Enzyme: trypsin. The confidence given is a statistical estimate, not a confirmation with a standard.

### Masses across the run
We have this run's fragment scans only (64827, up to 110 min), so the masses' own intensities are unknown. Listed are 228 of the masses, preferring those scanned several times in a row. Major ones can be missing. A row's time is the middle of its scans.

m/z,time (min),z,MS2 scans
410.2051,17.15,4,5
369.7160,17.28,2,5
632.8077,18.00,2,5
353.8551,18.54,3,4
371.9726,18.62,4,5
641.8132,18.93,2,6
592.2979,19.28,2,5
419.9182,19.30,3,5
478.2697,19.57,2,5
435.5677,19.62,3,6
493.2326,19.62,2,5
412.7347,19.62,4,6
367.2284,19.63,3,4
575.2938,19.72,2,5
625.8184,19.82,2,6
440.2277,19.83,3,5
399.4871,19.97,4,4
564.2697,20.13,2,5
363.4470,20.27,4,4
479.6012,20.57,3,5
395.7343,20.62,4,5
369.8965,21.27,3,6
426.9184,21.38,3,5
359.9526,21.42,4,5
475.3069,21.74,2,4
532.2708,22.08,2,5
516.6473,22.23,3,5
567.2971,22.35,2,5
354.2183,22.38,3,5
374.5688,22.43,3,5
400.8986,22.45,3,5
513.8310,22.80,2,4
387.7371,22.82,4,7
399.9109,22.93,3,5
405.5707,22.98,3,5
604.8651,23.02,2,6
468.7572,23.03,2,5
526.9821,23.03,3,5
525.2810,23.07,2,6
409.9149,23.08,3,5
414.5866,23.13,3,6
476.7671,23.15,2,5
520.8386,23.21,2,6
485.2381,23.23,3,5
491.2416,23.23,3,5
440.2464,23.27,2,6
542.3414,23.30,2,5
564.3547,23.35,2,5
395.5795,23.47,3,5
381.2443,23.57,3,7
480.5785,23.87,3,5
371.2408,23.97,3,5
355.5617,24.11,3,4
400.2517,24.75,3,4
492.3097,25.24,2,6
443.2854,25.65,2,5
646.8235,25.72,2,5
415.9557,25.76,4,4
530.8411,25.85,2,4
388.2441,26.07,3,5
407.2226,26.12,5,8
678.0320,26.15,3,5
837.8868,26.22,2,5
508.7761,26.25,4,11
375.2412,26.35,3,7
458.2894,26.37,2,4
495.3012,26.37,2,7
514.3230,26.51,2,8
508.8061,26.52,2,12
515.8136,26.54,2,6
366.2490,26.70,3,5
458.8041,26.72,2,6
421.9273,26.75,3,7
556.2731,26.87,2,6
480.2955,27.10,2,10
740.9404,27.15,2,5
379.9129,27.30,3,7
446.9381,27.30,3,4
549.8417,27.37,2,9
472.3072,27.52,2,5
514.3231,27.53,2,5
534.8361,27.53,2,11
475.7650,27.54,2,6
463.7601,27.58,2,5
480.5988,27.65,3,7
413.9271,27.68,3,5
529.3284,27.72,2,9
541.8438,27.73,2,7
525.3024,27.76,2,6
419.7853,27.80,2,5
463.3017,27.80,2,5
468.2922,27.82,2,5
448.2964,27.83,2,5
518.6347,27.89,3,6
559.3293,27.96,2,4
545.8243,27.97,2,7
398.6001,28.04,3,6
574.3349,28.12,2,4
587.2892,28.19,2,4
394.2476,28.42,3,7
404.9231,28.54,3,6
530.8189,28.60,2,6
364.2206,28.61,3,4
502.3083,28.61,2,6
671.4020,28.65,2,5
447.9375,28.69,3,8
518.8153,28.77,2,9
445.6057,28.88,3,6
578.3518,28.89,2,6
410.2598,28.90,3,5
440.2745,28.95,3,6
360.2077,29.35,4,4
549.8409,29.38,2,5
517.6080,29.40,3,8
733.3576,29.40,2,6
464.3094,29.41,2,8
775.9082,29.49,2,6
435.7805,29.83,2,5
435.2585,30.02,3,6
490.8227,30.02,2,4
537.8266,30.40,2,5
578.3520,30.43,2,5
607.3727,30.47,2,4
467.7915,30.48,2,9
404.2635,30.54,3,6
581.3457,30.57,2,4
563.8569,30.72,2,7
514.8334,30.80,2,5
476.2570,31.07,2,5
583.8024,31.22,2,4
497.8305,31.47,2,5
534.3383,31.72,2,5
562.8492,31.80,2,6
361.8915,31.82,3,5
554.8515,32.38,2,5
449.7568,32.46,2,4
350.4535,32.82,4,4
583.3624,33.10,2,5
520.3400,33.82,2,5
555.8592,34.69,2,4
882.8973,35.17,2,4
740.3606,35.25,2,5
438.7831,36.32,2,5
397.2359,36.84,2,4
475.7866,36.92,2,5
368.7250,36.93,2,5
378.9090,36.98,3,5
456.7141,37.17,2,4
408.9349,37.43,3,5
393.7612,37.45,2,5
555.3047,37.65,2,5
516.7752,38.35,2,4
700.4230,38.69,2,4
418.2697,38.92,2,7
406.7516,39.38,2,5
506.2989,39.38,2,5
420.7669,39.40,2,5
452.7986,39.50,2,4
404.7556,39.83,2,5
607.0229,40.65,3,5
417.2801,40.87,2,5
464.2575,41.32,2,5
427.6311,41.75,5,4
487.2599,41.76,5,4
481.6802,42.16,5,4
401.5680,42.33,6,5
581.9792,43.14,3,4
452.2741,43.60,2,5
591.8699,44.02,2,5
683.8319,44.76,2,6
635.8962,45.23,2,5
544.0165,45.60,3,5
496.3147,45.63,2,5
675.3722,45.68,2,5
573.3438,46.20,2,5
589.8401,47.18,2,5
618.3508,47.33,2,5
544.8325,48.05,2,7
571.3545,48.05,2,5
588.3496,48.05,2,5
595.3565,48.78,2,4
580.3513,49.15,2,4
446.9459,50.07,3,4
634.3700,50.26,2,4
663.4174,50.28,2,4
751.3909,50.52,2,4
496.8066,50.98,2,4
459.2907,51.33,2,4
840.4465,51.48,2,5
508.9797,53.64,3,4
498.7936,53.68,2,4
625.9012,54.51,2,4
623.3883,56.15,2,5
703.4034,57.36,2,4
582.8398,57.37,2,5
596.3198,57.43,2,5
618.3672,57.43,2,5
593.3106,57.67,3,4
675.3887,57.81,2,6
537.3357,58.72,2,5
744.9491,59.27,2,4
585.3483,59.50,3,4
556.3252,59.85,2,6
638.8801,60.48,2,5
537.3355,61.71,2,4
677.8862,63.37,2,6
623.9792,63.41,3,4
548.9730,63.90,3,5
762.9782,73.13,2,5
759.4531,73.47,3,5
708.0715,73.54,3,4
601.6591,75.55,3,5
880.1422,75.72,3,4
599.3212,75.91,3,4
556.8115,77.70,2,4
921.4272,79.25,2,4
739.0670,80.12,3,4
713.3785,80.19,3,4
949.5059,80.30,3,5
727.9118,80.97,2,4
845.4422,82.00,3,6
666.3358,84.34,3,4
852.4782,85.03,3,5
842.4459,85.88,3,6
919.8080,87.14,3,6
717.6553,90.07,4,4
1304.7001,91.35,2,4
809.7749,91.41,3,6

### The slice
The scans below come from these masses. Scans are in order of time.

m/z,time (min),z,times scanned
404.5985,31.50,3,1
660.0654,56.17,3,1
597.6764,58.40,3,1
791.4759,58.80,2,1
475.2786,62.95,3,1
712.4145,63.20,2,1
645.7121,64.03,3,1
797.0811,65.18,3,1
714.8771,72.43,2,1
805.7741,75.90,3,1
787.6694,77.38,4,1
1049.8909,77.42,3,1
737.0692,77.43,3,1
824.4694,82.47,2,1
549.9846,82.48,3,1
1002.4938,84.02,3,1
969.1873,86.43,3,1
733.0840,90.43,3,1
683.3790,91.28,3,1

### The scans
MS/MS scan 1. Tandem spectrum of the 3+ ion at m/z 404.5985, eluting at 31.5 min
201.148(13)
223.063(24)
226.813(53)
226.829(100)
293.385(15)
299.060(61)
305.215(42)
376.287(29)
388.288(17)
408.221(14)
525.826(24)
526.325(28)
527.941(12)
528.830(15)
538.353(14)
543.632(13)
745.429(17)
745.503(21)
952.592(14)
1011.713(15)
Fragment ions: nothing assigned
Peptide matches: no peptide assigned

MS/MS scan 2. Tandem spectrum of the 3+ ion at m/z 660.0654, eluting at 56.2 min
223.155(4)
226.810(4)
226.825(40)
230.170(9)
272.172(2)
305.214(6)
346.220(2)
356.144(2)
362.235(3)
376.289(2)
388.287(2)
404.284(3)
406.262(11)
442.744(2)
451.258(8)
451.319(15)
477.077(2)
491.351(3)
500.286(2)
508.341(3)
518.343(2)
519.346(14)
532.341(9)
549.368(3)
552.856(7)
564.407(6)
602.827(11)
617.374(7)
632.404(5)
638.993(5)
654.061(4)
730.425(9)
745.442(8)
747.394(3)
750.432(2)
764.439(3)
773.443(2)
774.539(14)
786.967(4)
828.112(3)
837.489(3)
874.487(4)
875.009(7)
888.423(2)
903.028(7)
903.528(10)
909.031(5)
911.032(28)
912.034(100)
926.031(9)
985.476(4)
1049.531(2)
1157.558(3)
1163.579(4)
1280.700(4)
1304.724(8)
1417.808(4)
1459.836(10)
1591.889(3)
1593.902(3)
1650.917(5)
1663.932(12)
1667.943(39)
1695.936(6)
Fragment ions: y1 +K(tmtpro) (451.319), y2 +I (564.407), y4 +PI (774.539), y7++ +SSR (552.856), y8++ +E (617.374), y10 +PE (1459.836), y10++ (730.425), y11++ +L (786.967), b1 +(tmtpro)-T (406.262), b2 +L (519.346), b4 +PE (745.442), b5 +E (874.487), b8++ +SSR (602.827), b11++ +PII (764.439), a2 (491.351), p-H2O+++ (654.061), int. PEE (356.144), cleaved tag (305.214)
Peptide matches:
#1 (tmtpro)-TLPEESSRPIIK(tmtpro) 99%

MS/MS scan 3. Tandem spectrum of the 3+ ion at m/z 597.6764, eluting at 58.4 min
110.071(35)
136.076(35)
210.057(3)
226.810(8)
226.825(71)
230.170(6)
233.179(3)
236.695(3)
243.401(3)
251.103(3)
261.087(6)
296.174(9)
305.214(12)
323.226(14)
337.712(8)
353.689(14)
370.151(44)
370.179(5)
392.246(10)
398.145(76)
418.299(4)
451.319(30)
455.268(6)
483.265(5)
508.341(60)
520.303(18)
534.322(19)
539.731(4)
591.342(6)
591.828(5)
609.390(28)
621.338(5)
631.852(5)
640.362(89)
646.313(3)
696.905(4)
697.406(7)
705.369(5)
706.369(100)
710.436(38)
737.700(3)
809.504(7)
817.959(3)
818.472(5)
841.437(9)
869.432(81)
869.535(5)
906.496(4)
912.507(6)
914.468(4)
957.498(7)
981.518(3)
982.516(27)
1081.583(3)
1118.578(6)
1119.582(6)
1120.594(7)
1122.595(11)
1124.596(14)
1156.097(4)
Fragment ions: y1 +K(tmtpro) (451.319), y2 +G (508.341), y3 +T (609.390), y4 +T (710.436), y5 +V (809.504), b1 +(tmtpro)-S (392.246), b2 +Q (520.303), b3 +A (591.342), b4 +D (706.369), b5 +Y (869.432), b6 +L (982.516), b7 +V (1081.583), y7-H2O++ (534.322), a5 (841.437), immonium Y (136.076), cleaved tag (305.214)
Peptide matches:
#1 (tmtpro)-SQADYLVTTGK(tmtpro) 99%

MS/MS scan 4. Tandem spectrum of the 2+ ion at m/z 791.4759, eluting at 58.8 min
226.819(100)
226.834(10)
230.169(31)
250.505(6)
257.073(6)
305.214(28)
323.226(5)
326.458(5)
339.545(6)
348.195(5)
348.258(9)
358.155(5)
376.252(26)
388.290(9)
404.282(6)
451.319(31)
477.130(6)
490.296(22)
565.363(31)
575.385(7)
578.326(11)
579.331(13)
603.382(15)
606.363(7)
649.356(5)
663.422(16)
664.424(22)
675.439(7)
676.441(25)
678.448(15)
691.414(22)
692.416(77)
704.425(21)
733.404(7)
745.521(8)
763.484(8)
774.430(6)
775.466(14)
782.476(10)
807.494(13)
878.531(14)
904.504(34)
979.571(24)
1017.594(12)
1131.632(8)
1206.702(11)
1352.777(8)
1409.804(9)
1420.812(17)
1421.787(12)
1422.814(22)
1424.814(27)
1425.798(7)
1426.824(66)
Fragment ions: y1 +K(tmtpro) (451.319), y2 +N (565.363), y3 +I (678.448), y4 +Q(deam) (807.494), y5 +A (878.531), y6 +T (979.571), y8 +NL (1206.702), b1 +(tmtpro)-A (376.252), b2 +N (490.296), b3 +L (603.382), b4 +T (704.425), b5 +A (775.466), b6 +Q(deam) (904.504), b7 +I (1017.594), b8 +N (1131.632), a1 (348.258), a3 (575.385), p-H2O++ (782.476), cleaved tag (305.214)
Peptide matches:
#1 (tmtpro)-ANLTAQ(deam)INK(tmtpro) 99%

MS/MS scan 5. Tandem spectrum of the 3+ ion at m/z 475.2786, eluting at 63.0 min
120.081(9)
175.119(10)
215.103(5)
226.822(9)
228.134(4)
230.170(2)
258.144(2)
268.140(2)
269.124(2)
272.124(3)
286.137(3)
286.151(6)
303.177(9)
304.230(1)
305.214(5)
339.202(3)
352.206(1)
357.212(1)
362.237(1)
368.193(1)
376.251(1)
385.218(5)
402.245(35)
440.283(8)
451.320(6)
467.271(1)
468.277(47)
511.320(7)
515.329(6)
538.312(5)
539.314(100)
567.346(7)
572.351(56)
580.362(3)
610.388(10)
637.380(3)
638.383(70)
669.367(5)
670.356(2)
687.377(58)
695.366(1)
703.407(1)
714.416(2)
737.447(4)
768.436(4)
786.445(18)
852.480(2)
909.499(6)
Fragment ions: y1 +R (175.119), y2 +Q (303.177), y3 +V (402.245), y4 +I (515.329), y5 +G (572.351), y6 +D (687.377), y7 +V (786.445), b1 +(tmtpro)-Y (468.277), b2 +A (539.314), b3 +V (638.383), b4 +V (737.447), b5 +D (852.480), b6 +G (909.499), y2-NH3 (286.151), y3-NH3 (385.218), y6-H2O (669.367), y6-NH3 (670.356), y7-H2O (768.436), a1 (440.283), a2 (511.320), a3 (610.388), int. VD (215.103), int. VQ (228.134), int. VDG (272.124), int. DGI (286.137), cleaved tag (305.214)
Peptide matches:
#1 (tmtpro)-YAVVDGIVQR 99%

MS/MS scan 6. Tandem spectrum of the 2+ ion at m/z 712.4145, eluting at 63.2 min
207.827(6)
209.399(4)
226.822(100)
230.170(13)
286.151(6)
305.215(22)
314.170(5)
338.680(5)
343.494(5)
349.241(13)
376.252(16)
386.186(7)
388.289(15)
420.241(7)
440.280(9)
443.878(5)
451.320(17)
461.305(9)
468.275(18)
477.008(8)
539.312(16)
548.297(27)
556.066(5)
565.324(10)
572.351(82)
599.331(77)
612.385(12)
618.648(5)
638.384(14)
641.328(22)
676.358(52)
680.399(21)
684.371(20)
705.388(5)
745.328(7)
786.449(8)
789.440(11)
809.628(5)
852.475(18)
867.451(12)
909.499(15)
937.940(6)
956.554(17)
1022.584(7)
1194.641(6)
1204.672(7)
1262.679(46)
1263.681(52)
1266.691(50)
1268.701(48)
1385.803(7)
The same neutral mass as scan 5, in a different charge state and at about the same time. Recurring here: that scan's b1, b2, b3, b5, b6, y5 and y7.
Fragment ions: y5 (572.351), y7 +VD (786.449), y9 +AV (956.554), b1 +(tmtpro)-Y (468.275), b2 +A (539.312), b3 +V (638.384), b5 +VD (852.475), b6 +G (909.499), b7 +I (1022.584), y2-NH3 (286.151), a1 (440.280), int. VVD (314.170), cleaved tag (305.215)
Peptide matches:
#1 (tmtpro)-YAVVDGIVQR 99%

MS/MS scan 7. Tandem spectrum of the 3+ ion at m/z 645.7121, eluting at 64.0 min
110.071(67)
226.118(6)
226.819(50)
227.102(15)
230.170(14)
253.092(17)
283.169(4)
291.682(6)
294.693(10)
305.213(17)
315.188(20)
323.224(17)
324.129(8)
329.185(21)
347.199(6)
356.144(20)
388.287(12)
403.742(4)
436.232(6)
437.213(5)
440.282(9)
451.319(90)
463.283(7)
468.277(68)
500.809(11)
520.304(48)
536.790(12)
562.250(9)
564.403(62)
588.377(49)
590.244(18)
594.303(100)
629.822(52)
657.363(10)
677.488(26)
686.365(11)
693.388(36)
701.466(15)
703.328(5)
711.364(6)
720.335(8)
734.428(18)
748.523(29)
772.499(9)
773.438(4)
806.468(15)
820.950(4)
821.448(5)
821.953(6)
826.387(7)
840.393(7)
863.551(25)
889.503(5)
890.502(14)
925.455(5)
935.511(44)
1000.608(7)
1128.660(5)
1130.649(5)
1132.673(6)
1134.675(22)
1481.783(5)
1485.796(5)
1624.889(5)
Fragment ions: y1 +K(tmtpro) (451.319), y2 +I (564.403), y3 +I (677.488), y4 +A (748.523), y5 +D (863.551), y6 +H (1000.608), y6++ (500.809), y10++ (734.428), b1 +(tmtpro)-Y (468.277), b3 +PQ (693.388), b4 +L (806.468), b5 +E (935.511), b6++ +H (536.790), b7++ +D (594.303), b8++ +A (629.822), b9++ +I (686.365), a1 (440.282), int. PQ (226.118), int. HD (253.092), int. HDA (324.129), int. HDAI (437.213), int. PQLEHD (720.335), immonium H (110.071), cleaved tag (305.213)
Peptide matches:
#1 (tmtpro)-YPQLEHDAIIK(tmtpro) 99%

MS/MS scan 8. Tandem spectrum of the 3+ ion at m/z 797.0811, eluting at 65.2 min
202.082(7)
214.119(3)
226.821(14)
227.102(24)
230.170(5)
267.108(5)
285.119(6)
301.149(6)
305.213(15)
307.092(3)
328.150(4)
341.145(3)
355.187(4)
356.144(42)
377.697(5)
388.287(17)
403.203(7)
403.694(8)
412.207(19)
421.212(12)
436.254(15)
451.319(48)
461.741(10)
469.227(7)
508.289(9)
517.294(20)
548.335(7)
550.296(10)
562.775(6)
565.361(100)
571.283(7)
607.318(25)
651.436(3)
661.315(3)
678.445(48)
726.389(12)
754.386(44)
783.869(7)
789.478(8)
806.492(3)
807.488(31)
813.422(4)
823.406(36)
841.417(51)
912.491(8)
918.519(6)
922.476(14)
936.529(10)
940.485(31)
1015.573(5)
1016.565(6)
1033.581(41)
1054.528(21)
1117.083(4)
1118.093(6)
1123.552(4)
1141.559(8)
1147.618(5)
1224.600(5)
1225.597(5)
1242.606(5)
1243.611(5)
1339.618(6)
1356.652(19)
Fragment ions: y1 +K(tmtpro) (451.319), y2 +N (565.361), y3 +I (678.445), y4 +E (807.488), y5 +E (936.529), y6 +P (1033.581), y6++ (517.294), y7 +N (1147.618), b1 +(tmtpro)-M (436.254), b2 +N (550.296), b3 +G (607.318), b4 +F (754.386), b5 +S (841.417), b6 +V (940.485), b7 +N (1054.528), b8 +S (1141.559), b9 +T (1242.606), b10 +N (1356.652), y2-NH3 (548.335), y4-H2O (789.478), y5-H2O (918.519), y6-H2O (1015.573), y6-H2O++ (508.289), b5-H2O (823.406), b6-H2O (922.476), b8-H2O (1123.552), b9-H2O (1224.600), b10-NH3 (1339.618), a4 (726.389), a5 (813.422), a6 (912.491), int. NS (202.082), int. VN (214.119), int. PE (227.102), int. SVN (301.149), int. NPE (341.145), int. PEE (356.144), int. PEEI (469.227), cleaved tag (305.213), b9-H2O isotope (1225.597), b9 isotope (1243.611)
Peptide matches:
#1 (tmtpro)-MNGFSVNSTNPEEINK(tmtpro) 99%

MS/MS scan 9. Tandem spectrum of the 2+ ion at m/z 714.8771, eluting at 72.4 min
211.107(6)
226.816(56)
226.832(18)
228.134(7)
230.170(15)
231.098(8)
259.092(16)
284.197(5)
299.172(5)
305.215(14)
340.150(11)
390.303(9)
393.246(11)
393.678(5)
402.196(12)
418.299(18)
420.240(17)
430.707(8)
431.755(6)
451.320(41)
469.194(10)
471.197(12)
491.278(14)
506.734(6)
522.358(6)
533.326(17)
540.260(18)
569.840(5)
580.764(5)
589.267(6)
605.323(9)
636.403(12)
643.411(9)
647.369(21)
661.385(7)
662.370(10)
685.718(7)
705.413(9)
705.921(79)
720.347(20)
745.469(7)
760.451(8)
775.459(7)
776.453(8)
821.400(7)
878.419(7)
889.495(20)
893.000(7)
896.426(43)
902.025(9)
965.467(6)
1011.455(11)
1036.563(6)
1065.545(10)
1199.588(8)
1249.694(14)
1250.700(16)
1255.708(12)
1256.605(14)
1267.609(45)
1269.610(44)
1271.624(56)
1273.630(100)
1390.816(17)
Fragment ions: y4 (540.260), y7 +NLE (896.426), y8 +D (1011.455), b1 +(tmtpro)-I (418.299), b2 +D (533.326), b3 +N (647.369), b4 +L (760.451), b5 +E (889.495), b6 +F (1036.563), y7-H2O (878.419), a1 (390.303), cleaved tag (305.215)
Peptide matches:
#1 (tmtpro)-IDNLEFMSR 99%

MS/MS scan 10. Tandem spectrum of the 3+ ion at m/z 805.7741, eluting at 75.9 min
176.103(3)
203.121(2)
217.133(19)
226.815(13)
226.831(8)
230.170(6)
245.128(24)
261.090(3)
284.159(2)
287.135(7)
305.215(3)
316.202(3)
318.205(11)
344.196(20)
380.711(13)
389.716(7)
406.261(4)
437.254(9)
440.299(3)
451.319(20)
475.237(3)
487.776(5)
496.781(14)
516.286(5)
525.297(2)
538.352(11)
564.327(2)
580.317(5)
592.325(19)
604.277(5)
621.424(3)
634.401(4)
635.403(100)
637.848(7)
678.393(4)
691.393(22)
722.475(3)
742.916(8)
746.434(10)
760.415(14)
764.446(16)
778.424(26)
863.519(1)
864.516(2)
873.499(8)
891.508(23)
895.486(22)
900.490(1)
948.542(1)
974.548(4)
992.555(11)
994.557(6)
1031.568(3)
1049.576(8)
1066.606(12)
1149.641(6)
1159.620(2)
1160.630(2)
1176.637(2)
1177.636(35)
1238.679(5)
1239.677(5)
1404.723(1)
Fragment ions: y1 +K(tmtpro) (451.319), y2 +S (538.352), y3 +P (635.403), y3++ (318.205), y4 +E (764.446), y5 +M (895.486), y6 +V (994.557), y8 +PF (1238.679), b1 +(tmtpro)-T (406.261), b3 +GE (592.325), b4 +V (691.393), b5 +S (778.424), b6 +L (891.508), b7 +T (992.555), b8 +G (1049.576), b9 +Q (1177.636), y4-H2O (746.434), b5-H2O (760.415), b6-H2O (873.499), b7-H2O (974.548), b8-H2O (1031.568), b9-H2O (1159.620), b11-NH3 (1404.723), a3 (564.327), a6 (863.519), a9 (1149.641), int. PF-CO (217.133), int. PF (245.128), int. ME (261.090), int. TGQ (287.135), int. PFV (344.196), int. PFVM (475.237), int. PFVME (604.277), cleaved tag (305.215), a6 isotope (864.516), b9-H2O isotope (1160.630), y8 isotope (1239.677)
Peptide matches:
#1 (tmtpro)-TGEVSLTGQPFVMEPSK(tmtpro) 99%

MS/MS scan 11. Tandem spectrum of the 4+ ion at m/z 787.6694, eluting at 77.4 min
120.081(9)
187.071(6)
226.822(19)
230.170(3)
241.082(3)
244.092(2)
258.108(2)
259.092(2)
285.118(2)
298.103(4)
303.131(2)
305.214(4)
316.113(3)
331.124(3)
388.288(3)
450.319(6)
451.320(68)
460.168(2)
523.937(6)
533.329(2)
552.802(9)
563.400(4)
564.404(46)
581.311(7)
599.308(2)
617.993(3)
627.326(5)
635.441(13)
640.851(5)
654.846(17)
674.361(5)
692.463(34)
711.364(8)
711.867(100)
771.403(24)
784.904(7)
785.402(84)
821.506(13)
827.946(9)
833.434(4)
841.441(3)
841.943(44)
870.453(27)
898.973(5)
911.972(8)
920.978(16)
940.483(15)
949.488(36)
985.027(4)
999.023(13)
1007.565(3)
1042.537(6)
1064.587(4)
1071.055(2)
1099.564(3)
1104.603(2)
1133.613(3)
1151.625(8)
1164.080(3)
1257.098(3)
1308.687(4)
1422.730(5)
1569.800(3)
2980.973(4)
Fragment ions: y1 +K(tmtpro) (451.320), y2 +L (564.404), y3 +A (635.441), y4 +G (692.463), y5 +E (821.506), y7 +GE (1007.565), y8 +G (1064.587), y9 +S (1151.625), b7 (1104.603), b7++ (552.802), b8++ +G (581.311), b9 +F (1308.687), b9++ (654.846), b10 +N (1422.730), b10++ (711.867), b11 +F (1569.800), b11++ (785.402), b12++ +I (841.943), b13++ +G (870.453), b14++ +T (920.978), b15++ +G (949.488), b16++ +V (999.023), b17++ +S (1042.537), b18++ +G (1071.055), b19++ +G (1099.564), b20++ +E (1164.080), y9-H2O (1133.613), y17-H2O++ (985.027), b12-NH3++ (833.434), b14-H2O++ (911.972), b15-H2O++ (940.483), int. EG (187.071), int. EE-H2O (241.082), int. GGE (244.092), int. AEG (258.108), int. EE (259.092), int. GEE-H2O (298.103), int. GEE (316.113), int. SGGE (331.124), immonium F (120.081), cleaved tag (305.214)
Peptide matches:
#1 (tmtpro)-NRELSAEGFNFIGTGVSGGEEGALK(tmtpro) 99%

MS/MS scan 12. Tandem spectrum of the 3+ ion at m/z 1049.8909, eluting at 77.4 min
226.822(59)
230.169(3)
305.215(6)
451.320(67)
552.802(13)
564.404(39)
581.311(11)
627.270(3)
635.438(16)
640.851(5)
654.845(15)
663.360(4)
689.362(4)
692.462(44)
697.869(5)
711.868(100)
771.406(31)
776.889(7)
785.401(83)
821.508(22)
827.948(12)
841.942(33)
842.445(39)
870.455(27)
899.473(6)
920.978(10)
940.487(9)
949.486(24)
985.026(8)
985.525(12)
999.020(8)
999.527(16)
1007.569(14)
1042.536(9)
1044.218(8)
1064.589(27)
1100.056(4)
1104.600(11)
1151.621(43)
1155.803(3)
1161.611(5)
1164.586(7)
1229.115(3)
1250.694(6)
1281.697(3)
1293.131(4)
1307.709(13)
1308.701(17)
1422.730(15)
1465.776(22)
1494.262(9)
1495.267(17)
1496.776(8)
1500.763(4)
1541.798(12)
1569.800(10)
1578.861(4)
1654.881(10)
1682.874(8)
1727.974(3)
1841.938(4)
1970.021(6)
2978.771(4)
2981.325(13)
The same neutral mass as scan 11, in a different charge state and at about the same time. The peaks in common include scan 11's y1, y2, y3, y4, y5, y7, y8 and y9.
Fragment ions: y1 +K(tmtpro) (451.320), y2 +L (564.404), y3 +A (635.438), y4 +G (692.462), y5 +E (821.508), y7 +GE (1007.569), y8 +G (1064.589), y9 +S (1151.621), y10 +V (1250.694), y11 +G (1307.709), y13 +GT (1465.776), y14 +I (1578.861), b7 (1104.600), b7++ (552.802), b8 +G (1161.611), b8++ (581.311), b9 +F (1308.701), b9++ (654.845), b10 +N (1422.730), b10++ (711.868), b11 +F (1569.800), b11++ (785.401), b12 +I (1682.874), b12++ (841.942), b13++ +G (870.455), b14++ +T (920.978), b15++ +G (949.486), b16++ +V (999.020), b17++ +S (1042.536), y17-NH3 (1970.021), y17-H2O++ (985.026), b11-NH3++ (776.889), b15-H2O++ (940.487), a11 (1541.798), a12 (1654.881), p-NH3+++ (1044.218), cleaved tag (305.215), b12++ isotope (842.445), y17-H2O++ isotope (985.525), b16++ isotope (999.527)
Peptide matches:
#1 (tmtpro)-NRELSAEGFNFIGTGVSGGEEGALK(tmtpro) 99%

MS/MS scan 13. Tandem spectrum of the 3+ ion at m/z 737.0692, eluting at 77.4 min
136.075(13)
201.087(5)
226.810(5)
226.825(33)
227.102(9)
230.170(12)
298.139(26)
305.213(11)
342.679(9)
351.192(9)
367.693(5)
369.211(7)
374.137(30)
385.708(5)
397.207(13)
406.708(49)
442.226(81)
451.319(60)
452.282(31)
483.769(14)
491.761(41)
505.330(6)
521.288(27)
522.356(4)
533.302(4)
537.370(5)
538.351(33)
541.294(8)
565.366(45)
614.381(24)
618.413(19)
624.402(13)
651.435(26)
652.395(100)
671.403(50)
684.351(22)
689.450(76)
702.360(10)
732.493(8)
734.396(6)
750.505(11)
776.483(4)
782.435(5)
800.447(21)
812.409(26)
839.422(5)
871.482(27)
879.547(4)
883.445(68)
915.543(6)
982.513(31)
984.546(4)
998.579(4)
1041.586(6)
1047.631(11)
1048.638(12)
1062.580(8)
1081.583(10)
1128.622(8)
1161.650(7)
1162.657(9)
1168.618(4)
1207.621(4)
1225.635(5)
Fragment ions: y1 +K(tmtpro) (451.319), y2 +Y (614.381), y3 +G (671.403), y4 +E (800.447), y5 +A (871.482), y7 +GI (1041.586), y8 +S (1128.622), b2 +(tmtpro)-TD (521.288), b3 +Y (684.351), b4 +Q (812.409), b5 +A (883.445), b6 +V (982.513), b7 +V (1081.583), b8 +S (1168.618), b9 +G (1225.635), y4-H2O (782.435), b9-H2O (1207.621), immonium Y (136.075), cleaved tag (305.213)
Peptide matches:
#1 (tmtpro)-TDYQAVVSGIAEGYK(tmtpro) 99%
Probably co-isolated: (tmtpro)-VTLAPEM(ox)VPAEVISK(tmtpro), 3+, precursor 736.76. Ions: b2 (505.330), y2 (538.351), b3 (618.413), y3 (651.435), b4 (689.450), y4 (750.505), y5 (879.547), b6 (915.543), y7 (1047.631), b7 (1062.580), b8 (1161.650)

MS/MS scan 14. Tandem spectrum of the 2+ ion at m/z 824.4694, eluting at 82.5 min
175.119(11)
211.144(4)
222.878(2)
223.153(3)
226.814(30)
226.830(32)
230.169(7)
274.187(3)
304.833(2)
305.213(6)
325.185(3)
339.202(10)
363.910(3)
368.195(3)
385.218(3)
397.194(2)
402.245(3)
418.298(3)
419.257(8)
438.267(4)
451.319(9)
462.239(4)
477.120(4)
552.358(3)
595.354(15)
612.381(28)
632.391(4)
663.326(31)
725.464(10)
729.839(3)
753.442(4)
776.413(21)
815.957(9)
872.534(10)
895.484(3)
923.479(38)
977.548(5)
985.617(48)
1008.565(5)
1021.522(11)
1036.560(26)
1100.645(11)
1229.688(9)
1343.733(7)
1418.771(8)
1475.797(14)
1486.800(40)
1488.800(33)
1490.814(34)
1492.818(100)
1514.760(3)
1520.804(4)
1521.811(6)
Fragment ions: y1 +R (175.119), y2 +V (274.187), y3 +Q (402.245), y5 +PL (612.381), y6 +I (725.464), y7 +F (872.534), y8 +I (985.617), y9 +D (1100.645), y10 +E (1229.688), b1 +(tmtpro)-N (419.257), b3 +ED (663.326), b4 +I (776.413), b5 +F (923.479), b6 +I (1036.560), y3-NH3 (385.218), y5-NH3 (595.354), a5 (895.484), a6 (1008.565), p-NH3++ (815.957), int. IP (211.144), int. PLQ (339.202), int. PLQV (438.267), cleaved tag (305.213)
Peptide matches:
#1 (tmtpro)-NEDIFIPLQVR 99%

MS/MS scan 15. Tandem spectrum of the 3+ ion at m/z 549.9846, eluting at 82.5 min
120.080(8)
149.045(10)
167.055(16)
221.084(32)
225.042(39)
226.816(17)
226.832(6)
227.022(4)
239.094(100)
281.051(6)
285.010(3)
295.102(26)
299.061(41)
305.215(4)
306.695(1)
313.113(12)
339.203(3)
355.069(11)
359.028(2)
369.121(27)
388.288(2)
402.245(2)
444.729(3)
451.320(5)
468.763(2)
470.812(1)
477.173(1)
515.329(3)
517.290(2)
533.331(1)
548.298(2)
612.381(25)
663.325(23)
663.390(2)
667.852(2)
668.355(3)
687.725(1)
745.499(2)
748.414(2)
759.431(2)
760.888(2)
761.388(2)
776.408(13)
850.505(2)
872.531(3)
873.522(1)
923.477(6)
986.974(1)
Same neutral mass as scan 14, in a different charge state and at about the same time. Recurring here: scan 14's b3, b4, b5, y3, y5 and y7.
Fragment ions: y3 +QVR (402.245), y4 +L (515.329), y5 +P (612.381), y5++ (306.695), y7 +FI (872.531), b2 +(tmtpro)-NE (548.298), b3 +D (663.325), b4 +I (776.408), b5 +F (923.477), a4 (748.414), immonium F (120.080), cleaved tag (305.215)
Peptide matches:
#1 (tmtpro)-NEDIFIPLQVR 99%

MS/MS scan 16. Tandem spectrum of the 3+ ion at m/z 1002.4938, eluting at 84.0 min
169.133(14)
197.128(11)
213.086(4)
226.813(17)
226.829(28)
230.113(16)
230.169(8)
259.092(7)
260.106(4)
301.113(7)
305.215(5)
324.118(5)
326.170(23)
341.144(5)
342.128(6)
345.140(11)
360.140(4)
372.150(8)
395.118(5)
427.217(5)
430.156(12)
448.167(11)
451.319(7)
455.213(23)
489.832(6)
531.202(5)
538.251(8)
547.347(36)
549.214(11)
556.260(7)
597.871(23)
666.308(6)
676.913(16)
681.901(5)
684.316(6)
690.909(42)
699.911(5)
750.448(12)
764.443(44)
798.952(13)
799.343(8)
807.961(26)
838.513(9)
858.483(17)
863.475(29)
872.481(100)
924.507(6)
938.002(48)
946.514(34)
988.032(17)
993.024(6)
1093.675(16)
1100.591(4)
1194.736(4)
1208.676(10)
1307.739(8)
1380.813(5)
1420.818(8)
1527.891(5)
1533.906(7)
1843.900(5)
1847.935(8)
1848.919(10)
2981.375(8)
Fragment ions: y4 (448.167), y5 +T (549.214), b3++ +(tmtpro)-QK(tmtpro)L (489.832), b4 +D (1093.675), b4++ (547.347), b5 +T (1194.736), b5++ (597.871), b6 +W (1380.813), b6++ (690.909), b7 +F (1527.891), b7++ (764.443), b8++ +S (807.961), b9++ +E (872.481), b10++ +M (938.002), y4-H2O (430.156), y5-H2O (531.202), b6-H2O++ (681.901), b8-H2O++ (798.952), b9-H2O++ (863.475), b11-H2O++ (993.024), int. PV-CO (169.133), int. PV (197.128), int. TQ (230.113), int. EE (259.092), int. MQ (260.106), int. QDG (301.113), int. PVE (326.170), int. EET-H2O (342.128), int. TQD (345.140), int. EET (360.140), int. PVEE (455.213), int. PVEET (556.260), int. PVEETQ (684.316), cleaved tag (305.215)
Peptide matches:
#1 (tmtpro)-QK(tmtpro)LDTWFSEMQPVEETQDGE 99%

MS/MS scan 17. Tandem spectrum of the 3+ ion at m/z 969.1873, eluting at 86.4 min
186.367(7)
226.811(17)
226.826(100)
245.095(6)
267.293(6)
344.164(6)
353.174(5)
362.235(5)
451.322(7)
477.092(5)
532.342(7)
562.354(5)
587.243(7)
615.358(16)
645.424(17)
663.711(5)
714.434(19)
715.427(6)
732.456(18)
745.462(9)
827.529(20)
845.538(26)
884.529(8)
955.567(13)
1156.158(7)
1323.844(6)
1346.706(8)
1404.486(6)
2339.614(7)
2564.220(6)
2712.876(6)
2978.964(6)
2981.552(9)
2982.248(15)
Fragment ions: y5 (615.358), y8 +GLV (884.529), y9 +A (955.567), y12 +FDE (1346.706), b2 +(tmtpro)-QV (532.342), b3 +I (645.424), b4 +S (732.456), b5 +L (845.538), b4-NH3 (715.427), b5-H2O (827.529), int. PM(ox)V (344.164)
Peptide matches:
#1 (tmtpro)-QVISLPM(ox)VNEQFDEAGLVAQLQR 90%

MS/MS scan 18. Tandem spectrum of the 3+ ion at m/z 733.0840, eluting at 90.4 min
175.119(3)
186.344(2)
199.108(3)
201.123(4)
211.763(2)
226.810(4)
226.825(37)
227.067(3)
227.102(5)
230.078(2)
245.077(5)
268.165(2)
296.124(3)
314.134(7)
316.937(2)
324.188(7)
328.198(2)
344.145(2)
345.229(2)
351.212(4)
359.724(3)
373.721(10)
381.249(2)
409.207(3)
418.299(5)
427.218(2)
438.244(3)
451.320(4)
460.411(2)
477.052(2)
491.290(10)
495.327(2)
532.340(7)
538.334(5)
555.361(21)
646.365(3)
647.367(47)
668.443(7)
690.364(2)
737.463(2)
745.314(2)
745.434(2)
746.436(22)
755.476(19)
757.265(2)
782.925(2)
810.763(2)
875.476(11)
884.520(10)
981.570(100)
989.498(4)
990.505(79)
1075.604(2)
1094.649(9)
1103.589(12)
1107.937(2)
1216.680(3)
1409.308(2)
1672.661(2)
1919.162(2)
Fragment ions: y1 +R (175.119), y5 (555.361), y6 +L (668.443), y7 +S (755.476), y8 +E (884.520), y9 +P (981.570), y9++ (491.290), y10 +L (1094.649), b1 +(tmtpro)-L (418.299), b2 +N (532.340), b3 +D (647.367), b4 +V (746.436), b5 +E (875.476), b6 +D (990.505), b7 +I (1103.589), b8 +L (1216.680), y3-NH3 (328.198), y5-NH3 (538.334), y7-H2O (737.463), int. PE-CO (199.108), int. SL (201.123), int. ED-H2O (227.067), int. PE (227.102), int. ND (230.078), int. ED (245.077), int. PLG (268.165), int. PES-H2O (296.124), int. PES (314.134), int. DVE (344.145), int. LPLG (381.249), int. LPES (427.218)
Peptide matches:
#1 (tmtpro)-LNDVEDILPESLPLGIR 99%

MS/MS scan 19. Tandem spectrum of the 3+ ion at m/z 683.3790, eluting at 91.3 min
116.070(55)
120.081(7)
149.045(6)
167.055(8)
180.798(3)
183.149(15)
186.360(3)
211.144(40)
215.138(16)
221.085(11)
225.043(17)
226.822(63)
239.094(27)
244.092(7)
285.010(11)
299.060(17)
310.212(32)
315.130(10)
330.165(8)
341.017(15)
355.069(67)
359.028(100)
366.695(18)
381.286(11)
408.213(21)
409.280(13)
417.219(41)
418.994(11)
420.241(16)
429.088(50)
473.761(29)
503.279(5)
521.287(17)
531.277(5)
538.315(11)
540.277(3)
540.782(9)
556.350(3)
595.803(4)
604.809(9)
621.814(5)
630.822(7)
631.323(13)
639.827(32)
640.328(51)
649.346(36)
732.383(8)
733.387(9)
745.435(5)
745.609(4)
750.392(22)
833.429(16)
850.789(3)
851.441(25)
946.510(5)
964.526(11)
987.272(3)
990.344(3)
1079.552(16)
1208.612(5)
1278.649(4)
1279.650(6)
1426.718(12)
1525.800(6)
Fragment ions: y1 +P (116.070), y2 +V (215.138), b1 +(tmtpro)-D (420.241), b2 +T (521.287), b3 +Q (649.346), b4 +T (750.392), b5 +T (851.441), b6 +L (964.526), b7 +D (1079.552), b9 +QA (1278.649), y4-H2O (409.280), b2-H2O (503.279), b4-H2O (732.383), b5-H2O (833.429), b6-H2O (946.510), int. VPL (310.212), int. DQA (315.130), int. TLD (330.165), immonium F (120.081), b9 isotope (1279.650)
Peptide matches:
#1 (tmtpro)-DTQTTLDQAFVPLVVP 99%

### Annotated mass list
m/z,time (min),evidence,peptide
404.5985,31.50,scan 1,not assigned
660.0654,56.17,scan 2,(tmtpro)-TLPEESSRPIIK(tmtpro)
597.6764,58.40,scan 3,(tmtpro)-SQADYLVTTGK(tmtpro)
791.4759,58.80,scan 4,(tmtpro)-ANLTAQ(deam)INK(tmtpro)
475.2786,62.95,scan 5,(tmtpro)-YAVVDGIVQR
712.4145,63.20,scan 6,(tmtpro)-YAVVDGIVQR
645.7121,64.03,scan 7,(tmtpro)-YPQLEHDAIIK(tmtpro)
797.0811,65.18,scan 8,(tmtpro)-MNGFSVNSTNPEEINK(tmtpro)
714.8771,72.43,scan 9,(tmtpro)-IDNLEFMSR
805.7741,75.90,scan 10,(tmtpro)-TGEVSLTGQPFVMEPSK(tmtpro)
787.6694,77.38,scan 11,(tmtpro)-NRELSAEGFNFIGTGVSGGEEGALK(tmtpro)
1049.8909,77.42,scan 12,(tmtpro)-NRELSAEGFNFIGTGVSGGEEGALK(tmtpro)
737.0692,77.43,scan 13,(tmtpro)-TDYQAVVSGIAEGYK(tmtpro)
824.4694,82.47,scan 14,(tmtpro)-NEDIFIPLQVR
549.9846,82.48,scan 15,(tmtpro)-NEDIFIPLQVR
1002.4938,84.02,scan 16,(tmtpro)-QK(tmtpro)LDTWFSEMQPVEETQDGE
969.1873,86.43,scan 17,(tmtpro)-QVISLPM(ox)VNEQFDEAGLVAQLQR
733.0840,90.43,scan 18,(tmtpro)-LNDVEDILPESLPLGIR
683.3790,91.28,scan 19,(tmtpro)-DTQTTLDQAFVPLVVP